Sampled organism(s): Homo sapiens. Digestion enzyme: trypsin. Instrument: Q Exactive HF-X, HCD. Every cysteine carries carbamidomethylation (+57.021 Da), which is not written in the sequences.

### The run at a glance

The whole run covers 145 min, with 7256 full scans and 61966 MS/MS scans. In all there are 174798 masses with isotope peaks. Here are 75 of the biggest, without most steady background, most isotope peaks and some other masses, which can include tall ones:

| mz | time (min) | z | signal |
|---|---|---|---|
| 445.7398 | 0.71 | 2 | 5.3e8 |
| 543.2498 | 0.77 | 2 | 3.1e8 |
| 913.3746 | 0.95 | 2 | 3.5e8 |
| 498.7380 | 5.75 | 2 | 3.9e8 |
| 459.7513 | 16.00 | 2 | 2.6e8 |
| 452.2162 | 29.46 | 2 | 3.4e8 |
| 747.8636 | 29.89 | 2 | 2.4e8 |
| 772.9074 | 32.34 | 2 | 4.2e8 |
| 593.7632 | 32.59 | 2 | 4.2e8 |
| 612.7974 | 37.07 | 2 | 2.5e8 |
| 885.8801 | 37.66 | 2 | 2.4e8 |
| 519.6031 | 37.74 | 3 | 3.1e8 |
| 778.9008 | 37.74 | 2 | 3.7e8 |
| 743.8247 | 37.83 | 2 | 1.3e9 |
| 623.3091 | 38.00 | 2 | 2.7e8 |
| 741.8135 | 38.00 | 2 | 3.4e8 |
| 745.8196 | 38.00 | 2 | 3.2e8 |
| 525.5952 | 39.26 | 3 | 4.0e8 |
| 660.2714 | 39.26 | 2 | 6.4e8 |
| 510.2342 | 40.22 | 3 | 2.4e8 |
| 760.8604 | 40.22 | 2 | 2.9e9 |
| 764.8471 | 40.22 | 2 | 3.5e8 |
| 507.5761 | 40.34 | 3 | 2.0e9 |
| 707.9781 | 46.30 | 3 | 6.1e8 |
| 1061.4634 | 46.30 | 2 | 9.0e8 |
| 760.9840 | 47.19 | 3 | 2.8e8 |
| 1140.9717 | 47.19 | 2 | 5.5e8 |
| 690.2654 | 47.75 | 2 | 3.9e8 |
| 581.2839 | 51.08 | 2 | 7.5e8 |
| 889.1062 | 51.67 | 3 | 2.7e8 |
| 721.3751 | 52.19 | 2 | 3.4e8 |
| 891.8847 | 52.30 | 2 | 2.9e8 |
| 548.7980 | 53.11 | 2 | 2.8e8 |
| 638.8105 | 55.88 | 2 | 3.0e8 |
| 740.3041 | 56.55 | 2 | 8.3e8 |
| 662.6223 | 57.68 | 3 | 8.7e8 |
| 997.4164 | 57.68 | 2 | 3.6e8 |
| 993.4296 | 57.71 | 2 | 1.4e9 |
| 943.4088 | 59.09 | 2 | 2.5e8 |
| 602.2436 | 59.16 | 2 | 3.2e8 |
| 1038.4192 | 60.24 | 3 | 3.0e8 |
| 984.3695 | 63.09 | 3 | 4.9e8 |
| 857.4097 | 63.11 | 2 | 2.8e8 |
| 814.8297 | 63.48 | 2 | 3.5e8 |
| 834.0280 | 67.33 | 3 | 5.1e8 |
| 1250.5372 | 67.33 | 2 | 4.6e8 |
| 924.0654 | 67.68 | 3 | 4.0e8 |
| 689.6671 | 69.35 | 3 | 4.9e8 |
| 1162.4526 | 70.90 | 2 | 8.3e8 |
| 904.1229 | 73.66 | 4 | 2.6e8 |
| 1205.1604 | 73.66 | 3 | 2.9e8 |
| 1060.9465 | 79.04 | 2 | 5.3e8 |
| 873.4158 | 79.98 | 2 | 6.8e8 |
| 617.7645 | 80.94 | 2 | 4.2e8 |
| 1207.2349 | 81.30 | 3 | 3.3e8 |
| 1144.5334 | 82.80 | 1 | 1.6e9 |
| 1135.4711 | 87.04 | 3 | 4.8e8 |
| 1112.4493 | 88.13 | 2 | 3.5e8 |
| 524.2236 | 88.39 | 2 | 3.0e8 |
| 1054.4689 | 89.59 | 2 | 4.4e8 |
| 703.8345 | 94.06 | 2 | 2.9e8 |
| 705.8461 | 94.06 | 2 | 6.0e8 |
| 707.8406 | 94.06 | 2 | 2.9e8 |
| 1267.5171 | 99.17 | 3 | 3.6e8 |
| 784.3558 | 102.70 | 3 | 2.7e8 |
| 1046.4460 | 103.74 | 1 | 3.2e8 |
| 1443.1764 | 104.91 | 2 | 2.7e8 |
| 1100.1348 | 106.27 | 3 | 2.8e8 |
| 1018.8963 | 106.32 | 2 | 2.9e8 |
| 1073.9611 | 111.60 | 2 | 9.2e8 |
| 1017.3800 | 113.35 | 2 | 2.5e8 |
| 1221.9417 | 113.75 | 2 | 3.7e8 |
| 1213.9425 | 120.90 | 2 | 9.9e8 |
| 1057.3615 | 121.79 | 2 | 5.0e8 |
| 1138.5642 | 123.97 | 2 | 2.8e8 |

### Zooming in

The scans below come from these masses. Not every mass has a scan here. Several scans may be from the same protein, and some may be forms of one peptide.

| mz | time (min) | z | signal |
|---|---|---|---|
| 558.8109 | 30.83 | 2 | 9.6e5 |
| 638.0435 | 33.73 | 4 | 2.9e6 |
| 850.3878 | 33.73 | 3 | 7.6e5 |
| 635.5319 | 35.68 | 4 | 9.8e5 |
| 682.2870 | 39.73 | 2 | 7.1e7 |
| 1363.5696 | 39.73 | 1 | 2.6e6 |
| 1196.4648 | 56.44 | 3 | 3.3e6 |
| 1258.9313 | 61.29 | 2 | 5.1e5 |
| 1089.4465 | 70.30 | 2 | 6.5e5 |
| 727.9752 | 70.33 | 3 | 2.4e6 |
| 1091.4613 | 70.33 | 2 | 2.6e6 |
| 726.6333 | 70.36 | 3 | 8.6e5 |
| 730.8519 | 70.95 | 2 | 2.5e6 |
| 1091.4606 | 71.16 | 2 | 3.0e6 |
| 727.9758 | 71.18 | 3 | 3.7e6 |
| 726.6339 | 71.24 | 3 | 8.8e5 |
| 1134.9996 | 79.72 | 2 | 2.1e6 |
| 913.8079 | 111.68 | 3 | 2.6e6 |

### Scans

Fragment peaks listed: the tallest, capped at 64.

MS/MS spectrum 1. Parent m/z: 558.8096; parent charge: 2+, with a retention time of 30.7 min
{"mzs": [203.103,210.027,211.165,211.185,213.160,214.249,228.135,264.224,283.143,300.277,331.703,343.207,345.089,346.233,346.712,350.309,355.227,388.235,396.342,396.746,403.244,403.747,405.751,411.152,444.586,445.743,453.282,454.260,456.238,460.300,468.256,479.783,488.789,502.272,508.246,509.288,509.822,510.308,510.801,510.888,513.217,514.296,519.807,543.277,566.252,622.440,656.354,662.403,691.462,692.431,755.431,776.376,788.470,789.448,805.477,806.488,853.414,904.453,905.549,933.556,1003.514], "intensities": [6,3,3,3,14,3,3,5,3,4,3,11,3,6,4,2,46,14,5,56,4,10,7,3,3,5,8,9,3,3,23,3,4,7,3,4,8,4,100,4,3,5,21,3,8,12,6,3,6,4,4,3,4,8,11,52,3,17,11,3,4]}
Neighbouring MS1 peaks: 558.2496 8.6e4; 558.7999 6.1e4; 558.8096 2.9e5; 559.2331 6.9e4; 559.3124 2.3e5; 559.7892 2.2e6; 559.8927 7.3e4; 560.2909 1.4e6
Matched peaks: 213.16 b2, 264.22 y2, 346.23 y6-H3PO4^2, 396.34 y3, 403.75 y7-H3PO4^2, 453.28 y8-H3PO4^2, 502.27 y8^2, 509.82 precursor-H3PO4^2, 622.44 y5, 691.46 y6-H3PO4, 755.43 b7-H3PO4, 789.45 y6, 806.49 y7-H3PO4, 853.41 b7, 904.45 y7, 905.55 y8-H3PO4, 1003.51 y8
Shortlist:
#1 IVDS(ph)PEK(+4)LK(+4) - 99%

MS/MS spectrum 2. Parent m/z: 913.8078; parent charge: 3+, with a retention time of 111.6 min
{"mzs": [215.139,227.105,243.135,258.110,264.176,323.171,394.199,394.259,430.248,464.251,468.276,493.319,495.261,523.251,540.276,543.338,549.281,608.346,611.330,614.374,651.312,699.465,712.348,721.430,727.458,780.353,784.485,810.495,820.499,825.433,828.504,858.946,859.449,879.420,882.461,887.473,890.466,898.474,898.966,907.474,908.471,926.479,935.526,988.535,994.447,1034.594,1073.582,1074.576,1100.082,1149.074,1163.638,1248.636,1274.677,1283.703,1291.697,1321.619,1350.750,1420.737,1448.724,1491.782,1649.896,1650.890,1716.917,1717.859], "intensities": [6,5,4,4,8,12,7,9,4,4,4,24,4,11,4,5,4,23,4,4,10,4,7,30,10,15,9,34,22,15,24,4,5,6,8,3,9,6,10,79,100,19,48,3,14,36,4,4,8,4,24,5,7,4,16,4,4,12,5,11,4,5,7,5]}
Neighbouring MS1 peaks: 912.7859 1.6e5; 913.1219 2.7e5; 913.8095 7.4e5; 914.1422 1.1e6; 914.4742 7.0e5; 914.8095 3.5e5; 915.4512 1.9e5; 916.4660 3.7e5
Matched peaks: 215.14 int(LT), 258.11 int(EQ), 264.18 b2, 323.17 int(PPQ), 430.25 b4-H3PO4, 493.32 y4, 523.25 int(PPQAE), 543.34 b5-H3PO4, 608.35 y5, 614.37 b6-H3PO4, 651.31 int(PPQAEQ), 712.35 b6, 721.43 y6, 727.46 b7-H3PO4, 820.50 y7, 825.43 b7, 828.50 b8-H3PO4, 858.95 y15^2, 859.45 y15^2 13C, 898.47 y16-H2O^2, 898.97 y16-NH3^2, 907.47 y16^2, 908.47 b8-H2O, 926.48 b8, 935.53 y8, 1034.59 y9, 1163.64 y10, 1248.64 b11, 1274.68 y11-NH3, 1291.70 y11, 1350.75 b13-H3PO4, 1420.74 y12, 1448.72 b13, 1491.78 y13
Shortlist:
#1 R(+6)TPS(ph)LALTPPQAEQEVDVLDVNVR(+6) - 90%
#2 R(+6)T(ph)PSLALTPPQAEQEVDVLDVNVR(+6) - 5%

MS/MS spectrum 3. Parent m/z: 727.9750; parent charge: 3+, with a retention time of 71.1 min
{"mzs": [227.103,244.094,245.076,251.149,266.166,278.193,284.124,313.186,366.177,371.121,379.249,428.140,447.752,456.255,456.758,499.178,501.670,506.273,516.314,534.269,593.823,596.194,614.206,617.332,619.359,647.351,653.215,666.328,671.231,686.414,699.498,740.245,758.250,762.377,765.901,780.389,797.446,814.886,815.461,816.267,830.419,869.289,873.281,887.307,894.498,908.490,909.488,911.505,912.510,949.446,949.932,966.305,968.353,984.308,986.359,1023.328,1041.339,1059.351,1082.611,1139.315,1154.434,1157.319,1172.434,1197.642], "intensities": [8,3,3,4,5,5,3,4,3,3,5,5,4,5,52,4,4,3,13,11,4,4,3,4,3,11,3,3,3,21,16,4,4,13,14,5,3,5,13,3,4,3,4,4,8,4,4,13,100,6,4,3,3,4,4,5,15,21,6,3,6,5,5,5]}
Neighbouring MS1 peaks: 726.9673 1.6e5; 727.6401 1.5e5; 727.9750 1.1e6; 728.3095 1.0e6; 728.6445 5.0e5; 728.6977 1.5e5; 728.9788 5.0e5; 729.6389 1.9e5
Matched peaks: 227.10 int(PE), 244.09 b3, 245.08 int(ED), 251.15 int(IH), 266.17 y2, 284.12 int(PEG), 366.18 int(HLD), 379.25 y3, 447.75 y8-H2O^2, 456.76 y8^2, 499.18 b6-H3PO4, 516.31 y4, 534.27 int(PEGIH), 614.21 b7-H3PO4, 647.35 int(PEGIHL), 671.23 b8-H3PO4, 686.41 y6, 758.25 b9-H3PO4, 797.45 y7-H2O, 815.46 y7, 887.31 b10-H3PO4, 894.50 y8-H2O, 912.51 y8, 949.45 y19-H3PO4^2, 1059.35 b12-H3PO4, 1082.61 y10, 1139.32 b12-H2O, 1157.32 b12, 1172.43 b13-H3PO4, 1197.64 y11
Shortlist:
#1 GEGGS(ph)EDGSEDGLPEGIHLDK(+4) - 60%
#2 GEGGSEDGS(ph)EDGLPEGIHLDK(+4) - 35%

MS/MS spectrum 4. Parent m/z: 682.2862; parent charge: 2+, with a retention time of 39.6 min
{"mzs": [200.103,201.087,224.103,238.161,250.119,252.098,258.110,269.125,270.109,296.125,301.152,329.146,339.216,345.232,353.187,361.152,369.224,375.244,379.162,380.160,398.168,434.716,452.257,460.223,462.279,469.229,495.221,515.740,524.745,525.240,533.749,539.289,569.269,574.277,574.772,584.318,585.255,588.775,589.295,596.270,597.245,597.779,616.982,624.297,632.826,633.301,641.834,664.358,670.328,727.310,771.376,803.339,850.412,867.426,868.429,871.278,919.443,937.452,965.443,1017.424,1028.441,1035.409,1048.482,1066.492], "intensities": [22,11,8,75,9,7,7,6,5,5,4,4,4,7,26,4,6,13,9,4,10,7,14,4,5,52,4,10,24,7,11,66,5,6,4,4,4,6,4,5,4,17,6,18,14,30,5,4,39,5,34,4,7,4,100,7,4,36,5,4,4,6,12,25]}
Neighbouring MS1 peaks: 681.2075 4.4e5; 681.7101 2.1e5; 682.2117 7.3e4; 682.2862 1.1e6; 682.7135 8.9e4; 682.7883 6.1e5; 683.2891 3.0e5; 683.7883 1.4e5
Matched peaks: 200.10 b3, 201.09 int(AE), 238.16 y2, 258.11 int(GAE), 301.15 a4, 329.15 b4, 353.19 y3, 398.17 b5-H3PO4, 434.72 y8^2, 452.26 y4, 469.23 y9-H3PO4^2, 495.22 b6-H3PO4, 533.75 y10-H3PO4^2, 539.29 y5, 569.27 y11-H3PO4^2, 596.27 b7-H3PO4, 597.78 y12-H3PO4^2, 633.30 precursor-H3PO4^2, 670.33 y6, 727.31 b8-H3PO4, 771.38 y7, 850.41 y8-H2O, 868.43 y8, 937.45 y9-H3PO4, 1017.42 y9-H2O, 1028.44 b11-H3PO4, 1066.49 y10-H3PO4
Shortlist:
#1 AGAES(ph)PTMSVDGR(+6) - 99%

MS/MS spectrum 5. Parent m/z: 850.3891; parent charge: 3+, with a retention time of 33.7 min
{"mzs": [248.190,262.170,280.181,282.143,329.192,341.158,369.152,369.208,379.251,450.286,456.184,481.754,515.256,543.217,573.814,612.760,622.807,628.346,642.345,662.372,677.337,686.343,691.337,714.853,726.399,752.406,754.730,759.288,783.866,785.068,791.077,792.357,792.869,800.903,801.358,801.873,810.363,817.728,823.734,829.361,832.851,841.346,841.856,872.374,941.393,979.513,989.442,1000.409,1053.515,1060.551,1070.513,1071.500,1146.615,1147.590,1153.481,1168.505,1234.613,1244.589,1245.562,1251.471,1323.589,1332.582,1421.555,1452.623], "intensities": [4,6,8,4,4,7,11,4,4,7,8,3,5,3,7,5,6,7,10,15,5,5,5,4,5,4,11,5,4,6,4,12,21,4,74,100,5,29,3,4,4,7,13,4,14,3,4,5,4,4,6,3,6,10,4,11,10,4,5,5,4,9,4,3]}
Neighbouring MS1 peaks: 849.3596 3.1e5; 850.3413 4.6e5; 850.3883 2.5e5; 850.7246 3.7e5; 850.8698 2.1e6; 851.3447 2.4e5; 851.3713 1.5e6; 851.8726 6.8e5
Matched peaks: 248.19 y2, 369.21 b3-H3PO4, 481.75 b9-H3PO4^2, 573.81 b11-H3PO4^2, 622.81 b11^2, 642.35 b12-H3PO4^2, 691.34 b12^2, 726.40 b14-H3PO4^2, 817.73 precursor-H3PO4^3, 989.44 b8, 1000.41 y9, 1070.51 y11-H3PO4, 1146.62 b11-H3PO4, 1168.51 y11, 1244.59 b11
Shortlist:
#1 R(+6)HS(ph)ASNLHALAHPAPSPGSCS(ph)PK(+4) - 25%
#2 R(+6)HS(ph)ASNLHALAHPAPS(ph)PGSCSPK(+4) - 20%
#3 R(+6)HSAS(ph)NLHALAHPAPSPGSCS(ph)PK(+4) - 15%
#4 R(+6)HSAS(ph)NLHALAHPAPS(ph)PGSCSPK(+4) - 15%

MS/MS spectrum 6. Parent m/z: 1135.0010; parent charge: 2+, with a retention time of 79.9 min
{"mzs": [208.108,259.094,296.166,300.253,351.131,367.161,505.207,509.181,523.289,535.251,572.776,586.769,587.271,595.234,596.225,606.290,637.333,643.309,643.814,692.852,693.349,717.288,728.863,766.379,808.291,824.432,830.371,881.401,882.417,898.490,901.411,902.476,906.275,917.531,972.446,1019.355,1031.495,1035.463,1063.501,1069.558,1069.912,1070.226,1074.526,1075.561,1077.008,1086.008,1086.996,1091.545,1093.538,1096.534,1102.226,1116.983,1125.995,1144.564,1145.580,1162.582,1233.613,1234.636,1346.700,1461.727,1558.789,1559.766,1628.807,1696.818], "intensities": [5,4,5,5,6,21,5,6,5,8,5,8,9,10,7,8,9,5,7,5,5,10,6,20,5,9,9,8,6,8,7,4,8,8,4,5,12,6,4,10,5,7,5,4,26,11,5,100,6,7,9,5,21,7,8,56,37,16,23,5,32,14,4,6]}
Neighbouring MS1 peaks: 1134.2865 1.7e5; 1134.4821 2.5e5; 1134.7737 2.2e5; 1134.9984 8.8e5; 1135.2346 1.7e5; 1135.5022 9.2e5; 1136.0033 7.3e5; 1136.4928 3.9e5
Matched peaks: 208.11 b2-H2O, 296.17 y2, 367.16 b4-NH3, 523.29 y5, 637.33 y6, 766.38 y7, 881.40 y8, 906.28 b8-NH3, 1019.36 b9-NH3, 1074.53 y10-NH3, 1086.01 precursor-H3PO4^2, 1091.55 y10, 1126.00 precursor-H2O^2, 1144.56 y11-H2O, 1162.58 y11, 1233.61 y12, 1346.70 y13, 1461.73 y14, 1558.79 y15
Shortlist:
#1 QPGTCS(ph)PDLAAPLDENGAVDR(+6) - 98%

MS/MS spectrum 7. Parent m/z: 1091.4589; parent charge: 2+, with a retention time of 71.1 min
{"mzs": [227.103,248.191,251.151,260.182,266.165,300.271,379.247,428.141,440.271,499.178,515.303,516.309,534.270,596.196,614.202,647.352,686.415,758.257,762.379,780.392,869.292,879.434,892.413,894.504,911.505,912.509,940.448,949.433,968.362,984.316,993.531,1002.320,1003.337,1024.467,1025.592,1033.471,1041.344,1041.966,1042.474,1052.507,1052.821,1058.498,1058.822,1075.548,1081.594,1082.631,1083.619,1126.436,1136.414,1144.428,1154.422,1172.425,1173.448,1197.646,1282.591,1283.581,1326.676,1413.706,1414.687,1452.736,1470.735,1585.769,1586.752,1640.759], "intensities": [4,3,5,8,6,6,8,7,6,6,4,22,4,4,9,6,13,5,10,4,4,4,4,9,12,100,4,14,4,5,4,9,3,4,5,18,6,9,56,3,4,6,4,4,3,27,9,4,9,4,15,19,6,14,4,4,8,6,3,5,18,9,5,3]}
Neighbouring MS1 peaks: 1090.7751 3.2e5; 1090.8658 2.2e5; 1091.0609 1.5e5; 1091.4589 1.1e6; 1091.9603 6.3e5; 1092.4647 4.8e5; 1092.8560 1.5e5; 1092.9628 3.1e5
Matched peaks: 227.10 int(PE), 251.15 int(IH), 266.17 y2, 379.25 y3, 499.18 b6-H3PO4, 516.31 y4, 534.27 int(PEGIH), 614.20 b7-H3PO4, 647.35 int(PEGIHL), 686.42 y6, 758.26 b9-H3PO4, 892.41 y17-H3PO4^2, 894.50 y8-H2O, 912.51 y8, 949.43 y19-H3PO4^2, 1002.32 b11-H3PO4, 1025.59 y9, 1042.47 precursor-H3PO4^2, 1082.63 y10, 1172.43 b13-H3PO4, 1197.65 y11, 1326.68 y12, 1413.71 y13, 1452.74 y14-H2O, 1470.74 y14, 1585.77 y15
Shortlist:
#1 GEGGS(ph)EDGSEDGLPEGIHLDK(+4) - 99%

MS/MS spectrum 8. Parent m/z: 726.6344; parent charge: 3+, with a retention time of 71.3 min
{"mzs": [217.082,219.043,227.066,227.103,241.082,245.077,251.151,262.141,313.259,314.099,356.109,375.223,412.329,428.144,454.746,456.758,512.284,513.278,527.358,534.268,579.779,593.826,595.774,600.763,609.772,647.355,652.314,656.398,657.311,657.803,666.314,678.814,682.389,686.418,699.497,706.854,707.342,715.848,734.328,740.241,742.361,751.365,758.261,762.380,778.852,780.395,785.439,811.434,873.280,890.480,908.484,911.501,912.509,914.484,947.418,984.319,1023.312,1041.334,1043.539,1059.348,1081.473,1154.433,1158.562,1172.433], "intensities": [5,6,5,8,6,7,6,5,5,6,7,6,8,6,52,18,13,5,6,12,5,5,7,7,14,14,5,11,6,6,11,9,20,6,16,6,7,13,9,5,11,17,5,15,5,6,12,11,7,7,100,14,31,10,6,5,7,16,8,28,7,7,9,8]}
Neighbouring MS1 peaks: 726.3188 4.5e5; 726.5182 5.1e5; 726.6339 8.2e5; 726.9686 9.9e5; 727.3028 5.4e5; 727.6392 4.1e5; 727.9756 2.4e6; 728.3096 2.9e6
Compared with scan 7, this peptide measures about 4.02 Da lighter. Moved by the same mass: that scan's y2 to 262.14, y3 to 375.22, y4 to 512.28, y6 to 682.39, y8 to 908.48.
Matched peaks: 262.14 y2, 375.22 y3, 454.75 y8^2, 512.28 y4, 534.27 int(PEGIH), 647.36 int(PEGIHL), 682.39 y6, 758.26 b9-H3PO4, 811.43 y7, 890.48 y8-H2O, 908.48 y8, 947.42 y19-H3PO4^2, 1059.35 b12-H3PO4, 1172.43 b13-H3PO4
Shortlist:
#1 GEGGSEDGS(ph)EDGLPEGIHLDK - 50%
#2 GEGGS(ph)EDGSEDGLPEGIHLDK - 40%

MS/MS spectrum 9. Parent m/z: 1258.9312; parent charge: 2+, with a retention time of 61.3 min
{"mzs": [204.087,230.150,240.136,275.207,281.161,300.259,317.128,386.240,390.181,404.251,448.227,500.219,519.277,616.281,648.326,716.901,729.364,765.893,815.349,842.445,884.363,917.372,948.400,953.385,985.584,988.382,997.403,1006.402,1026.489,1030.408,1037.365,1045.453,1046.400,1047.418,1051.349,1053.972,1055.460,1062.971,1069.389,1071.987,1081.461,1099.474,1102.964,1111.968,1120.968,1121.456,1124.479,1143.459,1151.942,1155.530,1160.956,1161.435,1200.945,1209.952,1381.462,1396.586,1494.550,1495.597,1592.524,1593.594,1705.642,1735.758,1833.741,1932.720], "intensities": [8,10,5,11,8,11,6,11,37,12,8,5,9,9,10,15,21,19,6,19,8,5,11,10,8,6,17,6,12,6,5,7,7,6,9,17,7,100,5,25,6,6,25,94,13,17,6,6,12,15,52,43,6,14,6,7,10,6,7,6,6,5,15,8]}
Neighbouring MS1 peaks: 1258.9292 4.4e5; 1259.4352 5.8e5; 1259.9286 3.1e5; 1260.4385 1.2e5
Matched peaks: nothing assigned
Shortlist: unidentified

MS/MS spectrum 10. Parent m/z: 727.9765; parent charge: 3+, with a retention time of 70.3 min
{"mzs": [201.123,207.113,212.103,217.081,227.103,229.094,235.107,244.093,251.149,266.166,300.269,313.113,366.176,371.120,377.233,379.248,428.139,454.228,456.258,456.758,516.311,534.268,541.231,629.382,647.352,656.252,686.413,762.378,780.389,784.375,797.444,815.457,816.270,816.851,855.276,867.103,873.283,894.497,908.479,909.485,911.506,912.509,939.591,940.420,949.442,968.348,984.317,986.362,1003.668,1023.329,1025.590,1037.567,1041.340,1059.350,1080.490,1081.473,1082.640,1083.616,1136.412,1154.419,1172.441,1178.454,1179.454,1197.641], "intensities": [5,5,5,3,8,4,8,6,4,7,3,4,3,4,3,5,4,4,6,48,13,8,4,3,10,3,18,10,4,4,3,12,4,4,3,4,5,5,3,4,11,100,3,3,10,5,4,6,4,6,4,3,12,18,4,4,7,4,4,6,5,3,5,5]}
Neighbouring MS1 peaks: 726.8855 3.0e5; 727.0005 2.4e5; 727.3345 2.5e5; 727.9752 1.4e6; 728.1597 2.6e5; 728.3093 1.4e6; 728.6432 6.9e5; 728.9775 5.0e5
Same neutral mass as scan 7, at another charge. A modification may sit on another residue here, which would move the fragments between the two sites. The peaks in common include scan 7's y2, y3, y4, y6, y8, y9 and y11.
Matched peaks: 217.08 int(SE), 227.10 int(PE), 244.09 b3, 251.15 int(IH), 266.17 y2, 366.18 int(HLD), 379.25 y3, 456.76 y8^2, 516.31 y4, 534.27 int(PEGIH), 647.35 int(PEGIHL), 686.41 y6, 784.38 y15-H3PO4^2, 797.44 y7-H2O, 815.46 y7, 894.50 y8-H2O, 912.51 y8, 949.44 y19-H3PO4^2, 1025.59 y9, 1059.35 b12-H3PO4, 1172.44 b13-H3PO4, 1197.64 y11
Shortlist:
#1 GEGGSEDGS(ph)EDGLPEGIHLDK(+4) - 80%
#2 GEGGS(ph)EDGSEDGLPEGIHLDK(+4) - 15%

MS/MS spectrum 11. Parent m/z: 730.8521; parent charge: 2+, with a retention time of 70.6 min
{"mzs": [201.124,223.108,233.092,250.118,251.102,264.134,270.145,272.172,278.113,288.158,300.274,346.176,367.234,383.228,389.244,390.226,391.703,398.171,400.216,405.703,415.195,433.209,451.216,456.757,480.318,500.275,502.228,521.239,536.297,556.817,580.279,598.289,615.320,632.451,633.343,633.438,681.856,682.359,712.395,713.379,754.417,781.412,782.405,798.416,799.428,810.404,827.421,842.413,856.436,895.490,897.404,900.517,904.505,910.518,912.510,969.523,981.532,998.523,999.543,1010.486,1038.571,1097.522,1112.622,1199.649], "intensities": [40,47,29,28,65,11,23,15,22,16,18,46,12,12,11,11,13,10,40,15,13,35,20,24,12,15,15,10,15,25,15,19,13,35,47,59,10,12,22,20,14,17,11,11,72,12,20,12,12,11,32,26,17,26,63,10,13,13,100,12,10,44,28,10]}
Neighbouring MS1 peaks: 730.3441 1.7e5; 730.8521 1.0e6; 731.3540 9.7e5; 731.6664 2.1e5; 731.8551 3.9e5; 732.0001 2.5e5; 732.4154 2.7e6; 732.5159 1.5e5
Matched peaks: 201.12 int(SI), 223.11 a2, 233.09 b2-H2O, 251.10 b2, 270.15 int(SIS-H2O), 288.16 int(SIS), 346.18 b3-H2O, 389.24 y3-H2O, 390.23 y3-NH3, 400.22 y7-H3PO4^2, 433.21 b4-H2O, 451.22 b4, 456.76 y8-H3PO4^2, 500.28 y9-H3PO4^2, 536.30 y4, 556.82 y10-H3PO4^2, 633.34 y5, 681.86 precursor-H3PO4^2, 682.36 precursor-H3PO4^2 13C, 712.40 y6-H2O, 713.38 y6-NH3, 799.43 y7-H3PO4, 827.42 b8-H3PO4, 897.40 y7, 912.51 y8-H3PO4, 999.54 y9-H3PO4, 1010.49 y8, 1097.52 y9, 1112.62 y10-H3PO4, 1199.65 y11-H3PO4
Shortlist:
#1 YSISLS(ph)PPEQQK(+4) - 99%

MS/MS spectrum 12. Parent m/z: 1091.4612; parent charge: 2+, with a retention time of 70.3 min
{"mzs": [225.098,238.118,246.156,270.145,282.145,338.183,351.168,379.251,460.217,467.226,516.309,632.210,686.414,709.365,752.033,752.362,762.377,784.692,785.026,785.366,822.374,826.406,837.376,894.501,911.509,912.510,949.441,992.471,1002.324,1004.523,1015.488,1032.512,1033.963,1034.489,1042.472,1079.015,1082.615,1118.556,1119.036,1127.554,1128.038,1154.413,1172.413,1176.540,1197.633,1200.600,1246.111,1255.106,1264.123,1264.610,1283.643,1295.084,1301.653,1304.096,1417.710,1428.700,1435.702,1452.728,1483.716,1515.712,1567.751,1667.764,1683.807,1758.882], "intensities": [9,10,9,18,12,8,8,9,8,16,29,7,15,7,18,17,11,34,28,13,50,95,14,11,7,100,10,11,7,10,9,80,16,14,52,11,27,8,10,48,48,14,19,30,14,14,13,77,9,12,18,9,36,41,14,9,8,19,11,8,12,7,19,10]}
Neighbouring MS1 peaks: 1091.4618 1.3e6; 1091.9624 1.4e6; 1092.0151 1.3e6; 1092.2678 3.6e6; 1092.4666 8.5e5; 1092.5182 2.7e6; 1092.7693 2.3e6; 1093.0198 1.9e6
Same precursor as scan 7. A modification may sit on another residue here, which would move the fragments between the two sites. Recurring here: that scan's y3, y4, y6, y8, y10 and y11.
Matched peaks: 379.25 y3, 516.31 y4, 632.21 b7, 686.41 y6, 894.50 y8-H2O, 912.51 y8, 949.44 y19-H3PO4^2, 1002.32 b11-H3PO4, 1042.47 precursor-H3PO4^2, 1082.62 y10, 1197.63 y11, 1452.73 y14-H3PO4, 1567.75 y15-H3PO4
Shortlist:
#1 GEGGSEDGS(ph)EDGLPEGIHLDK(+4) - 85%

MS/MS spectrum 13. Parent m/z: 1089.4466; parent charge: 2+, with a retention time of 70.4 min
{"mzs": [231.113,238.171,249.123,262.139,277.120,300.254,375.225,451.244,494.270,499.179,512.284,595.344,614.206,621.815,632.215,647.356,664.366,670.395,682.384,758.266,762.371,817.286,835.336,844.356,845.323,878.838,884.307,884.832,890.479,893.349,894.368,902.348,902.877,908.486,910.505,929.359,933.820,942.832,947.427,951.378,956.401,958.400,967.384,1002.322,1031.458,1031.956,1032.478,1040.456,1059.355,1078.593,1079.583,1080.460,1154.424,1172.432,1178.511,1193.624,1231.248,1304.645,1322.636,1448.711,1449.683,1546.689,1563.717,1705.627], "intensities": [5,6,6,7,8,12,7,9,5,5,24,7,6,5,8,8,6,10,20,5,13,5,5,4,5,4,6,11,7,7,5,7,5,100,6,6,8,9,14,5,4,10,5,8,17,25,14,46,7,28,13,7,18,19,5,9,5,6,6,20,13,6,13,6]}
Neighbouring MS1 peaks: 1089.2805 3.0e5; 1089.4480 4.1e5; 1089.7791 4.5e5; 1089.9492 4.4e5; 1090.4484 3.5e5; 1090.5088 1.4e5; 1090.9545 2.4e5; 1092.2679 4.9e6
Against scan 7, this peptide measures about 4.02 Da lighter. Moved by the same mass: that scan's y2 to 262.14, y3 to 375.23, y4 to 512.28, y6 to 682.38, y8 to 908.49.
Matched peaks: 262.14 y2, 375.23 y3, 494.27 y4-H2O, 499.18 b6-H2O, 512.28 y4, 614.21 b7-H2O, 632.22 b7, 647.36 int(PEGIHL), 664.37 y6-H2O, 682.38 y6, 758.27 b9-H3PO4, 890.48 y8-H2O, 893.35 b18-H2O^2, 902.35 b18^2, 908.49 y8, 947.43 y19-H3PO4^2, 1002.32 b11-H3PO4, 1040.46 precursor-H3PO4^2, 1059.36 b12-H3PO4, 1078.59 y10, 1080.46 precursor-H2O^2, 1172.43 b13-H3PO4, 1193.62 y11, 1304.65 y12-H2O, 1322.64 y12, 1448.71 y14-H3PO4, 1546.69 y14, 1563.72 y15-H3PO4
Shortlist:
#1 GEGGSEDGS(ph)EDGLPEGIHLDK - 99%

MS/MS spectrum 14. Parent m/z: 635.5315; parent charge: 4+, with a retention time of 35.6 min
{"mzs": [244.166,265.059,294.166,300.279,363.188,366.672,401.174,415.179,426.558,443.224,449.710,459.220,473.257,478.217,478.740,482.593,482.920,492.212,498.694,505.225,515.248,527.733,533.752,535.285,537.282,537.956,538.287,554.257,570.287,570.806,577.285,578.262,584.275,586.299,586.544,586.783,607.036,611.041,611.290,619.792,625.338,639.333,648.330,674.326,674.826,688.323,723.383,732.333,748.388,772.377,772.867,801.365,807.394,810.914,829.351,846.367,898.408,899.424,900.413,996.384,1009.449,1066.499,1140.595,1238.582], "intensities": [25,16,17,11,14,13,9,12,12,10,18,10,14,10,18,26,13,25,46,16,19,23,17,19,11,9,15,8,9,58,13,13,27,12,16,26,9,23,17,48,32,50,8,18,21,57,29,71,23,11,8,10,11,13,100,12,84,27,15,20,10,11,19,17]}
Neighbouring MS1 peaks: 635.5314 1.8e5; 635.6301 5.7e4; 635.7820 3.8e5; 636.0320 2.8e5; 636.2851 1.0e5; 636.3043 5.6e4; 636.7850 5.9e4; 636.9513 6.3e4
Matched peaks: 244.17 y2, 265.06 int(PS(ph)), 294.17 b2, 363.19 b3-H3PO4, 366.67 y7^2, 415.18 b7-NH3^2, 443.22 b8-H3PO4^2, 449.71 y9-H3PO4^2, 459.22 b12^3, 478.74 b9-H3PO4^2, 492.21 b8^2, 498.69 y9^2, 515.25 b14^3, 527.73 b9^2, 533.75 y11-H3PO4^2, 535.29 b10-H3PO4^2, 570.81 b11-H3PO4^2, 578.26 y5, 584.28 b10^2, 611.04 precursor-H3PO4^4, 611.29 b11-NH3^2, 619.79 b11^2, 639.33 b12-H3PO4^2, 688.32 b12^2, 723.38 b14-H3PO4^2, 732.33 y7, 748.39 b7-H3PO4, 772.38 b14^2, 801.37 y8-H3PO4, 846.37 b7, 898.41 y9-H3PO4, 996.38 y9, 1066.50 y11-H3PO4, 1140.60 b11-H3PO4, 1238.58 b11
Shortlist:
#1 RHS(ph)ASNLHALAHPAPS(ph)PGSCSPK - 70%
#2 RHSAS(ph)NLHALAHPAPS(ph)PGSCSPK - 30%

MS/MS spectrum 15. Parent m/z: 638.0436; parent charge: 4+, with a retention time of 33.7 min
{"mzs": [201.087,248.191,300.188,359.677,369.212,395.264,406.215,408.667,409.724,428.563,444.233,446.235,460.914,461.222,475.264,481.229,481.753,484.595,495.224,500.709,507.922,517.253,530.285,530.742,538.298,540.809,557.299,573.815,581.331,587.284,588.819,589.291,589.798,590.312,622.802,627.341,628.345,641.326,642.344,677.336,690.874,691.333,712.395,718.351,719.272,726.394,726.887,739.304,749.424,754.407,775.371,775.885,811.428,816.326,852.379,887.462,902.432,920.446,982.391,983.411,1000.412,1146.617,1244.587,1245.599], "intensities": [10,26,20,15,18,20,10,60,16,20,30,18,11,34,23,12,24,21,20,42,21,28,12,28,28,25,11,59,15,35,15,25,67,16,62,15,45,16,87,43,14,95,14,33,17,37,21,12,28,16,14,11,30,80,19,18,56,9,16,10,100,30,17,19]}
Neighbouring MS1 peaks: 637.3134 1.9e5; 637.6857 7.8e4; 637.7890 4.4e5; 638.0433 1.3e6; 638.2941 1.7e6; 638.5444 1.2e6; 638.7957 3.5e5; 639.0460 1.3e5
Matched peaks: 248.19 y2, 300.19 b2, 359.68 y7-H3PO4^2, 369.21 b3-H3PO4, 408.67 y7^2, 446.24 b8-H3PO4^2, 461.22 b12^3, 481.75 b9-H3PO4^2, 495.22 b8^2, 500.71 y9^2, 517.25 b14^3, 530.74 b9^2, 538.30 b10-H3PO4^2, 573.82 b11-H3PO4^2, 587.28 b10^2, 622.80 b11^2, 641.33 b6-H3PO4, 642.34 b12-H3PO4^2, 690.87 b13-H3PO4^2, 691.33 b12^2, 718.35 y7-H3PO4, 719.27 y6, 726.39 b14-H3PO4^2, 739.30 b6, 754.41 b7-H3PO4, 775.37 b14^2, 816.33 y7, 852.38 b7, 902.43 y9-H3PO4, 982.39 y9-H2O, 1000.41 y9, 1146.62 b11-H3PO4
Shortlist:
#1 R(+6)HS(ph)ASNLHALAHPAPSPGSCS(ph)PK(+4) - 65%
#2 R(+6)HSAS(ph)NLHALAHPAPSPGSCS(ph)PK(+4) - 20%
#3 R(+6)HS(ph)ASNLHALAHPAPSPGS(ph)CSPK(+4) - 10%

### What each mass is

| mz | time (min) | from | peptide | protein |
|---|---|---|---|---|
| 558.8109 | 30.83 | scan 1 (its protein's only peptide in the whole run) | IVDS(ph)PEK(+4)LK(+4) | NUF2 (rests on one peptide) |
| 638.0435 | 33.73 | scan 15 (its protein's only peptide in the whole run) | R(+6)HS(ph)ASNLHALAHPAPSPGSCS(ph)PK(+4) (site uncertain) | ZFP36L2 (rests on one peptide) |
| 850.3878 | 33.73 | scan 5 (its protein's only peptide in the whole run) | R(+6)HS(ph)ASNLHALAHPAPSPGSCS(ph)PK(+4) (only a guess) | ZFP36L2, if the peptide is right (rests on one peptide) |
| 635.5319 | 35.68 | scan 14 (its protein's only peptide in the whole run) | RHS(ph)ASNLHALAHPAPS(ph)PGSCSPK (site uncertain) | ZFP36L2 (rests on one peptide) |
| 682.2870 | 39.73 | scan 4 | AGAES(ph)PTMSVDGR(+6) | ZNF217 |
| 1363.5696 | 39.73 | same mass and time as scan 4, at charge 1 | AGAES(ph)PTMSVDGR(+6) | ZNF217 |
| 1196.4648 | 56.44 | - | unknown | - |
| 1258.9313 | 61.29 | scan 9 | unknown | - |
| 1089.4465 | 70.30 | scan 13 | GEGGSEDGS(ph)EDGLPEGIHLDK | ZNF217 |
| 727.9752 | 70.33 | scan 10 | GEGGSEDGS(ph)EDGLPEGIHLDK(+4) (site uncertain) | ZNF217 |
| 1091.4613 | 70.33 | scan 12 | GEGGSEDGS(ph)EDGLPEGIHLDK(+4) | ZNF217 |
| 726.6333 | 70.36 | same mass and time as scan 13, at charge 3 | GEGGSEDGS(ph)EDGLPEGIHLDK | ZNF217 |
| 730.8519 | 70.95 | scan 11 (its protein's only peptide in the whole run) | YSISLS(ph)PPEQQK(+4) | ACAP2 (rests on one peptide) |
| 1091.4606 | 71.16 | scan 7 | GEGGS(ph)EDGSEDGLPEGIHLDK(+4) | ZNF217 |
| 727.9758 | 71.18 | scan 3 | GEGGS(ph)EDGSEDGLPEGIHLDK(+4) (site uncertain) | ZNF217 |
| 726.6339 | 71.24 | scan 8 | GEGGSEDGS(ph)EDGLPEGIHLDK (site uncertain) | ZNF217 |
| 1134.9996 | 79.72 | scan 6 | QPGTCS(ph)PDLAAPLDENGAVDR(+6) | ZNF217 |
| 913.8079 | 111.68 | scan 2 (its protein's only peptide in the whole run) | R(+6)TPS(ph)LALTPPQAEQEVDVLDVNVR(+6) (site uncertain) | NOTCH2 (rests on one peptide) |

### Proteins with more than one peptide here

- Scans 3, 4, 6, 7, 8, 10, 12 and 13: 3 peptides of Zinc finger protein 217 (ZNF217, O75362). These scans cover residues 403-457 of its 1048 residues.